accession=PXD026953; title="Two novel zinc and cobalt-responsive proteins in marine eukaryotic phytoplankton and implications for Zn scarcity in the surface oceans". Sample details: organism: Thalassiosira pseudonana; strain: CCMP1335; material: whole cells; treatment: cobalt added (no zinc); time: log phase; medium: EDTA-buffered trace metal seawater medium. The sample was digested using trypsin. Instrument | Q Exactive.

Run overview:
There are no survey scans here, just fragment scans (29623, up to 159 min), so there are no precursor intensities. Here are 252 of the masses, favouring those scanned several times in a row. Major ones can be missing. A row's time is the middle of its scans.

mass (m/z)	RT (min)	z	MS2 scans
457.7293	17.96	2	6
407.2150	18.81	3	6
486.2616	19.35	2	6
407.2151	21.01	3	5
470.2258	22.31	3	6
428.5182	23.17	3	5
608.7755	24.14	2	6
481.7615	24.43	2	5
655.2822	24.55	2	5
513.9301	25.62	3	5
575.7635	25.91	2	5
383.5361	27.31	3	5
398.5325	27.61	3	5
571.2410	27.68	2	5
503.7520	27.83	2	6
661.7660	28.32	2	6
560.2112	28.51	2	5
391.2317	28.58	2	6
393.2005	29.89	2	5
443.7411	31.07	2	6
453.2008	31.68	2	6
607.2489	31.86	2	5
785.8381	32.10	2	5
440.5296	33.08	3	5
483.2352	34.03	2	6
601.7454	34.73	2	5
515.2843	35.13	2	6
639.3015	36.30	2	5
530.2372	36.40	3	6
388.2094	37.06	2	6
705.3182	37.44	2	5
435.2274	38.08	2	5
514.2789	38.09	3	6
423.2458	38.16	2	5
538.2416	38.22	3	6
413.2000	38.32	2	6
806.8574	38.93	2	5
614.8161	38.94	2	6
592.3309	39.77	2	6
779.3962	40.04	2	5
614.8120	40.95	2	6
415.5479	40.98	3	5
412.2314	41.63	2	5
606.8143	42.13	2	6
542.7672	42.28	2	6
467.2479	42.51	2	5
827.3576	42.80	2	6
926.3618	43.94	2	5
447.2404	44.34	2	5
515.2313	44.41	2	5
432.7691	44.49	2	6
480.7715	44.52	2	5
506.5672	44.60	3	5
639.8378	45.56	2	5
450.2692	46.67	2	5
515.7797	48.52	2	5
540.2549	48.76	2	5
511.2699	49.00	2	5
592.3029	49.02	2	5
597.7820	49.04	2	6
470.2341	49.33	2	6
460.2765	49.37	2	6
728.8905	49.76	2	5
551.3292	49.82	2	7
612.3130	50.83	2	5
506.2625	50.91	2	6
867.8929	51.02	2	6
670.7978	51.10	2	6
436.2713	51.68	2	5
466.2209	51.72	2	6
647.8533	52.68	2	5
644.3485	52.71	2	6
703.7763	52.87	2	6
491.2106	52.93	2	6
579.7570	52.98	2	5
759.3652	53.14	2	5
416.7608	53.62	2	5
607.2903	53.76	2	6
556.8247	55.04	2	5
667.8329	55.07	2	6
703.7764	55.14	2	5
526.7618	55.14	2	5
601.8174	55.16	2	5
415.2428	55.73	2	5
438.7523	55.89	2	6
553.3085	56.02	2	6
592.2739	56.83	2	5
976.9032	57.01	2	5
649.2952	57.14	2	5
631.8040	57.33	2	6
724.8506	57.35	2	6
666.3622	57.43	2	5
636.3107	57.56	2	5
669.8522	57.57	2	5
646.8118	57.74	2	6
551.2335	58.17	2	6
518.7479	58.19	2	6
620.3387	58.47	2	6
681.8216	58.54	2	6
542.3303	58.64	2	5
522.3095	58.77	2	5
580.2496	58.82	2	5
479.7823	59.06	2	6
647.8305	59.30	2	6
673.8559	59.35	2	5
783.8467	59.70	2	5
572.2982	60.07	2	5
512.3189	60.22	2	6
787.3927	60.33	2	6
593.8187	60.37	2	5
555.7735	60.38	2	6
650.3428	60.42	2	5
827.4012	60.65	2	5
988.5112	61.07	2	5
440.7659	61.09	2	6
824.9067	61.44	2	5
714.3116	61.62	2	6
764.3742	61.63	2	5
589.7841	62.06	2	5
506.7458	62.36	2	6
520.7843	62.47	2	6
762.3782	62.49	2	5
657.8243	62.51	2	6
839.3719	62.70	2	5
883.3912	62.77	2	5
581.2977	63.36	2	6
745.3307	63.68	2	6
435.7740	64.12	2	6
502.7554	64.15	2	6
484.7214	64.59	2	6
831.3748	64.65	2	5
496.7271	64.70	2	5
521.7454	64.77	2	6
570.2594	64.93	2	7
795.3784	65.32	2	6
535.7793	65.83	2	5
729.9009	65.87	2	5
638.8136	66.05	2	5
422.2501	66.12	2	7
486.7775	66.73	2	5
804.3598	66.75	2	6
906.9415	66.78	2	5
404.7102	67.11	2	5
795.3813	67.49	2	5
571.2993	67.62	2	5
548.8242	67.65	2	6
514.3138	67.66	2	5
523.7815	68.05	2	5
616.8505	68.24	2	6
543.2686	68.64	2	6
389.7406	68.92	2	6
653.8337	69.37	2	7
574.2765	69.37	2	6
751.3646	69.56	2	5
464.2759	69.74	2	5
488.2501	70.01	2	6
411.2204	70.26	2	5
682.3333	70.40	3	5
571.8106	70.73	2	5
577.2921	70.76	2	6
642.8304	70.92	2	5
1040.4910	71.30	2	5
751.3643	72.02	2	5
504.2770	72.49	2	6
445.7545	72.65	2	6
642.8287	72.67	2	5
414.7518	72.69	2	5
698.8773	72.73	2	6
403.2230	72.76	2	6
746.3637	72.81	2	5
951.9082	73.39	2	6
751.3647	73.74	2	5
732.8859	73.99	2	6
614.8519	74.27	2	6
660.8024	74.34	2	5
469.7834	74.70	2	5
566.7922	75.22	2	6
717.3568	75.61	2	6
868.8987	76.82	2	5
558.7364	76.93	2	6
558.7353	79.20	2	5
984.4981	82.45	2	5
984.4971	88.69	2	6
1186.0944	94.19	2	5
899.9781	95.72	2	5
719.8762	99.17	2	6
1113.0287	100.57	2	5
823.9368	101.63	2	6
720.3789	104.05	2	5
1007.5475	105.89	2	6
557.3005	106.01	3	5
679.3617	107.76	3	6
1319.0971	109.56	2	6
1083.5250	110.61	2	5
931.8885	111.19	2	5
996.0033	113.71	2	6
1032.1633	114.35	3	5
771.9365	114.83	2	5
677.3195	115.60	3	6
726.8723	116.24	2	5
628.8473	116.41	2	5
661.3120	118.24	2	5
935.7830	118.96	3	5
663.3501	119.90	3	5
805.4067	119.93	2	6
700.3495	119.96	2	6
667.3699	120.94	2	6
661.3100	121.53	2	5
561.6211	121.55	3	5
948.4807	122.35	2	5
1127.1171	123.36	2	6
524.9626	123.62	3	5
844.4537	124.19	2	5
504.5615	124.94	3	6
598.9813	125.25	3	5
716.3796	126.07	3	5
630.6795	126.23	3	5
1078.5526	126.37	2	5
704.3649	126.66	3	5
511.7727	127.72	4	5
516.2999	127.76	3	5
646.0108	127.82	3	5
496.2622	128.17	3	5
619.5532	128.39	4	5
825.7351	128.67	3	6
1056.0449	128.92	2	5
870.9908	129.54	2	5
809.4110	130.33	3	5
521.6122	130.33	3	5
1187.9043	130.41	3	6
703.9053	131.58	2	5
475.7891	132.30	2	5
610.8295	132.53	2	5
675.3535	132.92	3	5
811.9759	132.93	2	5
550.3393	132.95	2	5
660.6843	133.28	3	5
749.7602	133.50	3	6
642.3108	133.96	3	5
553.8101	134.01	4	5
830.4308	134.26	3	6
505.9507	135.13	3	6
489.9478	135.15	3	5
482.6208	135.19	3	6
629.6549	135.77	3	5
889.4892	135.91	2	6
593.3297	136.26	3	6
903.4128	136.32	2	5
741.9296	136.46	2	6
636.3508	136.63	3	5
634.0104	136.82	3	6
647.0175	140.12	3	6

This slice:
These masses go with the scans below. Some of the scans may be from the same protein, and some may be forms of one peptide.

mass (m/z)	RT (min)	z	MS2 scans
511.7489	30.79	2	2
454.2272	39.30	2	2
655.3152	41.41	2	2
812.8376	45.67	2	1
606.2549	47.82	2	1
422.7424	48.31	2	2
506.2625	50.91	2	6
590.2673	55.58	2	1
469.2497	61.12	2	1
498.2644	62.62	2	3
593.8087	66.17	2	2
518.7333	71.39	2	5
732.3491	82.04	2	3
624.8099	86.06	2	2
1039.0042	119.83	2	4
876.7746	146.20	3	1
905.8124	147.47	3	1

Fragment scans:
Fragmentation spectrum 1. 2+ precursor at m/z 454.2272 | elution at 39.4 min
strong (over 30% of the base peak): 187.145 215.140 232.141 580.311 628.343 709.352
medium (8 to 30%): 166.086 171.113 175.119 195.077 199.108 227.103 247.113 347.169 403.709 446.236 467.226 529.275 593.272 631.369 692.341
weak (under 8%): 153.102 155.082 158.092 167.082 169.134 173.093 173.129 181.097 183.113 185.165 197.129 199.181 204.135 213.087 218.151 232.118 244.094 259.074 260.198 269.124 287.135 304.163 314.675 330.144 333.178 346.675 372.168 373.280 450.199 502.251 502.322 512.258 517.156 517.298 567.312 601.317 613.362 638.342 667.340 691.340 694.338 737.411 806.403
Putative peptide: TPELYER
Posterior probability: 99%
Other contenders: none
Identified fragments:
mz,ion
175.119,y1
304.163,y2
467.226,y3
580.311,y4
709.352,y5
806.403,y6
403.709,y6²⁺
199.108,b2
158.092,y1-NH3
287.135,y2-NH3
450.199,y3-NH3
691.340,y5-H2O
181.097,b2-H2O
171.113,a2

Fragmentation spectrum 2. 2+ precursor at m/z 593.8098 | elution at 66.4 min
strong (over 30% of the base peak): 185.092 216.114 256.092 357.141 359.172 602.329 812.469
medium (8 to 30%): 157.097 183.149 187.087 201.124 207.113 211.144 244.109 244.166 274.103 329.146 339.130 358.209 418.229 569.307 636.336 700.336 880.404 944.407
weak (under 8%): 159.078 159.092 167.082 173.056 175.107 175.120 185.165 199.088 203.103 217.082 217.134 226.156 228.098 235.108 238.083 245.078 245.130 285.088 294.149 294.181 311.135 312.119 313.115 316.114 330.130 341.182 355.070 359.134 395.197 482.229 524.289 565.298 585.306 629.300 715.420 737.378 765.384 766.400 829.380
Putative peptide: GDTTPLPFNPK
Posterior probability: 99%
Other contenders: none
Identified fragments:
mz,ion
244.166,y2
358.209,y3
602.329,y5
715.420,y6
812.469,y7
565.298,y10²⁺
173.056,b2
274.103,b3
226.156,y2-H2O
341.182,y3-NH3
256.092,b3-H2O
357.141,b4-H2O
175.107,int(TT-CO)
183.149,int(PL-CO)
185.092,int(TT-H2O)
203.103,int(TT)
211.144,int(PL)
217.082,int(DT)
217.134,int(PF-CO)
245.130,int(PF)
359.172,int(PFN)
569.307,int(PLPFN)
Likely interfering peptide: GWDEAFSTM(+15.99)K, 2+, precursor 594.26. Ions: b2 244.109, y2 294.149, b3 359.134, y3 395.197, y4 482.229, y5 629.300, y6 700.336, y7 829.380, y8 944.407

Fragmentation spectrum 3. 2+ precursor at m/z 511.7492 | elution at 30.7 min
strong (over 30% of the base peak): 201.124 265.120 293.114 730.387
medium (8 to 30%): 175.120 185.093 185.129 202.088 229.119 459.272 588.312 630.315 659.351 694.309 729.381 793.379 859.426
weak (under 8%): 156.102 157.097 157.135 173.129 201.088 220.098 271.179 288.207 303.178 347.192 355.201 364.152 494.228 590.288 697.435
Putative peptide: YEAAEGNLR
Posterior probability: 99%
Other contenders: none
Identified fragments:
mz,ion
175.120,y1
288.207,y2
459.272,y4
588.312,y5
659.351,y6
730.387,y7
859.426,y8
293.114,b2
364.152,b3
271.179,y2-NH3
265.120,a2
201.088,int(EA)

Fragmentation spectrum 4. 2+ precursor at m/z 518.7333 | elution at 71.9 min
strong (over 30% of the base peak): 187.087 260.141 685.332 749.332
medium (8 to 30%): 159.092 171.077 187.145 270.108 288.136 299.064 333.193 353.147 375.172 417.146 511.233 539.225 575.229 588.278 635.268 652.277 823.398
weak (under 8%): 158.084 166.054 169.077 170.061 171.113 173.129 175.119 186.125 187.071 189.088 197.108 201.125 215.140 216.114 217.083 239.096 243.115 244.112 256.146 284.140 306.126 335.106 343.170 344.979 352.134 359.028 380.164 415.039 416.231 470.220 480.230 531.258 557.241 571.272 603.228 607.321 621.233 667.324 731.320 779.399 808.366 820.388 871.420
Putative peptide: TDGKPWWM(+15.99)
Posterior probability: 95%
Other contenders: none
Identified fragments:
mz,ion
166.054,y1
352.134,y2
635.268,y4
820.388,y6
217.083,b2
685.332,b6
343.170,b6²⁺
871.420,b7
288.136,y2-CH4SO
571.272,y4-CH4SO
667.324,b6-H2O
189.088,a2
470.220,int(PWW)
159.092,immonium W

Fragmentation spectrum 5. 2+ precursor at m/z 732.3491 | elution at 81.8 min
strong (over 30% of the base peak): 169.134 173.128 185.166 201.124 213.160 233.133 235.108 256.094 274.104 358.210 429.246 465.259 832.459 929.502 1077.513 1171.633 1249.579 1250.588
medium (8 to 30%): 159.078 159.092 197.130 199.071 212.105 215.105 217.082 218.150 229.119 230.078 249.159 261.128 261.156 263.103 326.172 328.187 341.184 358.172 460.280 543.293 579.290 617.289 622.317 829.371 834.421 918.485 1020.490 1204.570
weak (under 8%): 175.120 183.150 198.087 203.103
Putative peptide: GTDLGGSWFNAPNK
Posterior probability: 99%
Other contenders: none
Identified fragments:
mz,ion
261.156,y2
358.210,y3
429.246,y4
543.293,y5
1020.490,y9
1077.513,y10
159.078,b2
274.104,b3
341.184,y3-NH3
256.094,b3-H2O
159.092,immonium W
Likely interfering peptide: LVDSETDLEELAK, 2+, precursor 731.37. Ions: b2 213.160, y2 218.150, b3 328.187, y4 460.280, y8 918.485, y11 1249.579

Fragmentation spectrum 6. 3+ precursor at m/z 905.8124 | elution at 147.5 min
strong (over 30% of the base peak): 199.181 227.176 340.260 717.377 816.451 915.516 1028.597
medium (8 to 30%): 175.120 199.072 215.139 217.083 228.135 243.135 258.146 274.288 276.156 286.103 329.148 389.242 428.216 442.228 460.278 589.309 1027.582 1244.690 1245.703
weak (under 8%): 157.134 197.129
Putative peptide: LLLLDEATSALDSESELVVQEAIEK
Posterior probability: 99%
Other contenders: none
Identified fragments:
mz,ion
276.156,y2
389.242,y3
460.278,y4
717.377,y6
816.451,y7
915.516,y8
1028.597,y9
1244.690,y11
227.176,b2
340.260,b3
1027.582,b10
258.146,y2-H2O
199.181,a2
199.072,int(SE-H2O)
215.139,int(EL-CO)
217.083,int(SE)
228.135,int(VQ)
243.135,int(EL)
329.148,int(QEA)
428.216,int(VQEA)
442.228,int(QEAI)

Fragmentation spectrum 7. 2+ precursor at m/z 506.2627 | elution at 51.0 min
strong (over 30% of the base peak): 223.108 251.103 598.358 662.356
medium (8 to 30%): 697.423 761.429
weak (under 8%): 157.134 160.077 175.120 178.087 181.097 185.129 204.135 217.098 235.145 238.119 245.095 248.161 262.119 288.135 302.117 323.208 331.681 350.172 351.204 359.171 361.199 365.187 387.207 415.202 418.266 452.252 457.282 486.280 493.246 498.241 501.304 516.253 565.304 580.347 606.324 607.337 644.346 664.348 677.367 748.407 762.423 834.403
Putative peptide: SYVPM(+15.99)GLTK
Posterior probability: 99%
Other contenders: none
Identified fragments:
mz,ion
248.161,y2
418.266,y4
565.304,y5
662.356,y6
331.681,y6²⁺
761.429,y7
251.103,b2
350.172,b3
501.304,y5-CH4SO
598.358,y6-CH4SO
644.346,y6-H2O
697.423,y7-CH4SO
223.108,a2
245.095,int(PM(+15.99))
302.117,int(PM(+15.99)G)
415.202,int(PM(+15.99)GL)
516.253,int(PM(+15.99)GLT)

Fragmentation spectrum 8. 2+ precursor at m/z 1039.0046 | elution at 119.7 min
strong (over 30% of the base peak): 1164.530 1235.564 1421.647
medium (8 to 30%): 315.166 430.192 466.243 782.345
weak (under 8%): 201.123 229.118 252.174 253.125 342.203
Putative peptide: ISNLDLWAPVADSNDYGAR
Posterior probability: 90%
Other contenders: none
Identified fragments:
mz,ion
466.243,y4
782.345,y7
1164.530,y11
1235.564,y12
1421.647,y13
201.123,b2
315.166,b3
229.118,int(LD)
342.203,int(LDL)
430.192,int(SNLD)

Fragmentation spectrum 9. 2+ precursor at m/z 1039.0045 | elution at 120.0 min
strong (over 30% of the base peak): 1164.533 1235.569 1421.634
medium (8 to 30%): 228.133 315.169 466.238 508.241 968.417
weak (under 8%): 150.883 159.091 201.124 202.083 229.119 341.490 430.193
Same precursor as scan 8 and at about the same time. Shared peaks include that scan's b2, b3, y4, y11, y12 and y13.
Putative peptide: ISNLDLWAPVADSNDYGAR
Posterior probability: 90%
Other contenders: none
Identified fragments:
mz,ion
466.238,y4
968.417,y9
1164.533,y11
1235.569,y12
1421.634,y13
201.124,b2
315.169,b3
202.083,int(SN)
228.133,int(NL)
229.119,int(LD)
430.193,int(SNLD)
159.091,immonium W

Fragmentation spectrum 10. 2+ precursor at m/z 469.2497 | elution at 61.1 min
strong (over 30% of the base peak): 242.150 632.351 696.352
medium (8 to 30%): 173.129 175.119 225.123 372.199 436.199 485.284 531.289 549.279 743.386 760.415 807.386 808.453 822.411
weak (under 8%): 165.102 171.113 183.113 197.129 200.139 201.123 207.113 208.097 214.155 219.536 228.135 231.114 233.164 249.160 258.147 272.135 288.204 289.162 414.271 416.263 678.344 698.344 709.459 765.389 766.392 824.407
Putative peptide: LQFLM(+15.99)NR
Posterior probability: 99%
Other contenders: none
Identified fragments:
mz,ion
175.119,y1
289.162,y2
436.199,y3
549.279,y4
696.352,y5
824.407,y6
242.150,b2
272.135,y2-NH3
372.199,y3-CH4SO
485.284,y4-CH4SO
632.351,y5-CH4SO
760.415,y6-CH4SO
807.386,y6-NH3
225.123,b2-NH3
214.155,a2

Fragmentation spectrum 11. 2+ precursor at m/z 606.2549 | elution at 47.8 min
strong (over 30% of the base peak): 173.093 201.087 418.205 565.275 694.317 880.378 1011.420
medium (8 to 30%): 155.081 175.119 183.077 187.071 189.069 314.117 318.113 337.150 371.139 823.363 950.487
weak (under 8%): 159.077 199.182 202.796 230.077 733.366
Putative peptide: EAMGEEFGGER
Posterior probability: 99%
Other contenders: none
Identified fragments:
mz,ion
175.119,y1
418.205,y4
565.275,y5
694.317,y6
823.363,y7
880.378,y8
1011.420,y9
201.087,b2
183.077,b2-H2O
314.117,b3-H2O
371.139,b4-H2O
173.093,a2
159.077,int(GE-CO)
187.071,int(GE)
189.069,int(MG)
318.113,int(MGE)

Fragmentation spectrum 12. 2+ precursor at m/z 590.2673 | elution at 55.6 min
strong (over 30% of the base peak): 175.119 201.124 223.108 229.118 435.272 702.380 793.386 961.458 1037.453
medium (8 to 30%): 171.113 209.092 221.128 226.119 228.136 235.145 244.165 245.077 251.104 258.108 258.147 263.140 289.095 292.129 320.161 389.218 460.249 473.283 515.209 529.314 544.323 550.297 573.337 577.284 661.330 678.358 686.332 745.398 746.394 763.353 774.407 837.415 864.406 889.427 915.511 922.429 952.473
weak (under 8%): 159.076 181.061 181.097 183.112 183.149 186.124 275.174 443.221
Putative peptide: AADEDQDFLR
Posterior probability: 99%
Other contenders: none
Identified fragments:
mz,ion
175.119,y1
435.272,y3
550.297,y4
678.358,y5
793.386,y6
922.429,y7
1037.453,y8
258.108,b3
661.330,y5-NH3

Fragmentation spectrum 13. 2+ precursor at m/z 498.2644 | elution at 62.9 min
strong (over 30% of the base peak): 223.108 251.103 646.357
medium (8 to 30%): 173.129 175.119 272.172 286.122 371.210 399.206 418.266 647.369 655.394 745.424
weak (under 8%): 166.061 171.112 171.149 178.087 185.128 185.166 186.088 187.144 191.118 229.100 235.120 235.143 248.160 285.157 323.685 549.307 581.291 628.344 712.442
Against scan 7, this peptide measures about 16.00 Da lighter. Recurring here: that scan's b2, y2 and y4. Moved by the same mass, divided by the ion's charge: that scan's y5 to 549.307, y6 to 646.357, y6²⁺ to 323.685, y7 to 745.424.
Putative peptide: SYVPMGLTK
Posterior probability: 99%
Other contenders: none
Identified fragments:
mz,ion
248.160,y2
418.266,y4
549.307,y5
646.357,y6
323.685,y6²⁺
745.424,y7
251.103,b2
628.344,y6-H2O
223.108,a2
171.112,int(GL)
229.100,int(PM)
286.122,int(PMG)
399.206,int(PMGL)

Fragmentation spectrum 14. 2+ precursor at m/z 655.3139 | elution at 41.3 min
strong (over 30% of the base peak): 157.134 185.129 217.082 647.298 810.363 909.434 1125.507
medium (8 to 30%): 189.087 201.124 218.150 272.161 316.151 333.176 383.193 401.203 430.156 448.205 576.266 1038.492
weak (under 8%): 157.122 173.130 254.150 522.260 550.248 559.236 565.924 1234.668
Putative peptide: no peptide assigned

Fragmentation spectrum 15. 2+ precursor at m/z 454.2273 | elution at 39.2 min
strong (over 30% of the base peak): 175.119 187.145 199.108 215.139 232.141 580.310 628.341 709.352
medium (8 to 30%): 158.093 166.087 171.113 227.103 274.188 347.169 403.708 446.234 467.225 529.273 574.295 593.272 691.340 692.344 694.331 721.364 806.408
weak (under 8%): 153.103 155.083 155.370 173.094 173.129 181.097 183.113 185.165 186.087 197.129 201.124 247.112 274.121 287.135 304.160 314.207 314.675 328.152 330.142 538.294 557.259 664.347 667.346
Same precursor as scan 1 and at about the same time. Shared peaks include scan 1's b2, y1, y2, y3, y4, y5, y6 and y6²⁺.
Putative peptide: TPELYER
Posterior probability: 99%
Other contenders: none
Identified fragments:
mz,ion
175.119,y1
304.160,y2
467.225,y3
580.310,y4
709.352,y5
806.408,y6
403.708,y6²⁺
199.108,b2
328.152,b3
158.093,y1-NH3
287.135,y2-NH3
691.340,y5-H2O
181.097,b2-H2O
171.113,a2

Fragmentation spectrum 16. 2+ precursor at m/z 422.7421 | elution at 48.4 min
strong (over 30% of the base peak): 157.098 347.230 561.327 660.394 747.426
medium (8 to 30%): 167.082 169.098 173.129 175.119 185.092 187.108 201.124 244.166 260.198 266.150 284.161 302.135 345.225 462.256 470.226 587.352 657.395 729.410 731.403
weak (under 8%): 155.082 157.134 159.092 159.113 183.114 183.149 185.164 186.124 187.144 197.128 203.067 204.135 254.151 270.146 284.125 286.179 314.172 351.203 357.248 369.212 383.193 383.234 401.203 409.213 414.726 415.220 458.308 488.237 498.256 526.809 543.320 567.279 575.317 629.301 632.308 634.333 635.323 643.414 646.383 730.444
Putative peptide: PSVVDSLK
Posterior probability: 99%
Other contenders: none
Identified fragments:
mz,ion
260.198,y2
347.230,y3
462.256,y4
561.327,y5
660.394,y6
747.426,y7
185.092,b2
284.161,b3
498.256,b5
543.320,y5-H2O
729.410,y7-H2O
167.082,b2-H2O
266.150,b3-H2O
567.279,b6-H2O
157.098,a2
159.113,int(SV-CO)
169.098,int(SV-H2O)
173.129,int(SL-CO)
183.114,int(SL-H2O)
187.108,int(SV)
201.124,int(SL)
203.067,int(DS)
284.125,int(VDS-H2O)
286.179,int(SVV)
302.135,int(VDS)
314.172,int(VVD)
401.203,int(SVVD)
415.220,int(VDSL)

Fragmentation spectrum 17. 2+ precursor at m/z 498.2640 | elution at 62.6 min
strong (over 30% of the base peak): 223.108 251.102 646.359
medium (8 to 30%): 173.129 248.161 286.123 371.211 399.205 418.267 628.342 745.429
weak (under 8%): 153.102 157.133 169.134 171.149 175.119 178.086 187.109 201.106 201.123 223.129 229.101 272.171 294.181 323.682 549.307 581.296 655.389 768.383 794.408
Same precursor as scan 13 and at about the same time. Recurring here: that scan's b2, y2, y4, y5, y6, y6²⁺ and y7.
Putative peptide: SYVPMGLTK
Posterior probability: 99%
Other contenders: none
Identified fragments:
mz,ion
248.161,y2
418.267,y4
549.307,y5
646.359,y6
323.682,y6²⁺
745.429,y7
251.102,b2
201.123,y4-NH3²⁺
223.108,a2
201.106,int(PM-CO)
229.101,int(PM)
286.123,int(PMG)
399.205,int(PMGL)

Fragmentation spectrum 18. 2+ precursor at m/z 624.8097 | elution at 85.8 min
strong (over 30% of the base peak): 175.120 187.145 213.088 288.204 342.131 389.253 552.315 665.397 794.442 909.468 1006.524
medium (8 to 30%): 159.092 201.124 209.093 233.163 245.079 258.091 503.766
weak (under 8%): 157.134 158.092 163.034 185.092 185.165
Putative peptide: (+42.01)-AEPDELYTLR
Posterior probability: 99%
Other contenders: none
Identified fragments:
mz,ion
175.120,y1
288.204,y2
389.253,y3
552.315,y4
665.397,y5
794.442,y6
909.468,y7
1006.524,y8
503.766,y8²⁺
158.092,y1-NH3
185.092,int(PD-CO)
213.088,int(PD)
245.079,int(DE)
342.131,int(EPD)

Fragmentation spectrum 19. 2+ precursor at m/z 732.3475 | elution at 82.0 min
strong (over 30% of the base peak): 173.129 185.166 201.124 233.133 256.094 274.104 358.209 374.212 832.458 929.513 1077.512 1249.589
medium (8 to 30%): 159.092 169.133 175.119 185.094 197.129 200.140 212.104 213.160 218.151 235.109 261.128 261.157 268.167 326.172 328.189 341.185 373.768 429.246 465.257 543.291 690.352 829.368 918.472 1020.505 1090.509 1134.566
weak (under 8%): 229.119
Same precursor as scan 5 and at about the same time. The peaks in common include scan 5's b3, y2, y3, y4, y5 and y10.
Putative peptide: GTDLGGSWFNAPNK
Posterior probability: 99%
Other contenders: none
Identified fragments:
mz,ion
261.157,y2
358.209,y3
429.246,y4
543.291,y5
690.352,y6
1077.512,y10
274.104,b3
341.185,y3-NH3
256.094,b3-H2O
159.092,immonium W

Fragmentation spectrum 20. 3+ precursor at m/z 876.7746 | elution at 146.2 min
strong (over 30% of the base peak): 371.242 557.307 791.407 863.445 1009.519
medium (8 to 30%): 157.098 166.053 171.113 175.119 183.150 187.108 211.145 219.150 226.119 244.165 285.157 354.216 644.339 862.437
Putative peptide: SVGSITSQLQDDAAFVFAFSGEPVR
Posterior probability: 90%
Other contenders: none
Identified fragments:
mz,ion
175.119,y1
371.242,y3
557.307,y5
644.339,y6
791.407,y7
862.437,y8
1009.519,y9
187.108,b2
354.216,y3-NH3
226.119,b3-H2O
157.098,int(VG)

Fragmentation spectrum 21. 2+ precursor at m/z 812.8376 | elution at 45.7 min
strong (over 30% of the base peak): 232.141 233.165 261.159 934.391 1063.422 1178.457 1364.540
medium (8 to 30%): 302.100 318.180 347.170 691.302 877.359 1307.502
Putative peptide: FLGEDEGGENTEDGR
Posterior probability: 99%
Other contenders: none
Identified fragments:
mz,ion
232.141,y2
347.170,y3
877.359,y8
1063.422,y10
1178.457,y11
1307.502,y12
1364.540,y13
261.159,b2
318.180,b3
691.302,b6
934.391,b9
233.165,a2
302.100,int(GED)

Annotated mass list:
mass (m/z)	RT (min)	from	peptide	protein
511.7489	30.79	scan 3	YEAAEGNLR	COP6
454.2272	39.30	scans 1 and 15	TPELYER	CBL1
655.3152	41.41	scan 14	unknown	-
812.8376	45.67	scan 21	FLGEDEGGENTEDGR	ABC transporter (B8BWG8)
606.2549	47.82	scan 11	EAMGEEFGGER	COP6
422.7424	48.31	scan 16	PSVVDSLK	COP6
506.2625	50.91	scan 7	SYVPM(+15.99)GLTK	Uncharacterized protein (B8C148)
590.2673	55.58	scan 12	AADEDQDFLR	PDZ domain-containing protein (B8C928)
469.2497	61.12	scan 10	LQFLM(+15.99)NR	ABC transporter (B8BWG8)
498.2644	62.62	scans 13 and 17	SYVPMGLTK	Uncharacterized protein (B8C148)
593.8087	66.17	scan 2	GDTTPLPFNPK	Homoserine dehydrogenase (B8C240)
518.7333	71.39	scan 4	TDGKPWWM(+15.99)	plastoquinol--plastocyanin reductase (B8BVG6)
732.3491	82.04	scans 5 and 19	GTDLGGSWFNAPNK	Uncharacterized protein (B8C148)
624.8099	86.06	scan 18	(+42.01)-AEPDELYTLR	COP6
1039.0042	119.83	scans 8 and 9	ISNLDLWAPVADSNDYGAR	Uncharacterized protein (B8C148)
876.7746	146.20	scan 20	SVGSITSQLQDDAAFVFAFSGEPVR	ABC transporter (B8BWG8)
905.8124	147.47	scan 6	LLLLDEATSALDSESELVVQEAIEK	ABC transporter (B8BWG8)

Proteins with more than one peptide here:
- Scans 3, 11, 16 and 18: 4 peptides of Coatomer subunit epsilon (COP6, B8BXY9, Thalassiosira pseudonana). These scans cover residues 2-11, 90-97 and 224-243 of its 303 residues.
- Scans 5, 7, 8, 9, 13, 17 and 19: 3 peptides of Uncharacterized protein (THAPSDRAFT_22117, B8C148, Thalassiosira pseudonana). These scans cover residues 75-93, 107-115 and 154-167 of its 198 residues.
- Scans 6, 10, 20 and 21: 4 peptides of ABC transporter (THAPSDRAFT_22016, B8BWG8, Thalassiosira pseudonana). These scans cover residues 691-715, 1236-1260, 1305-1319 and 1439-1445 of its 1460 residues.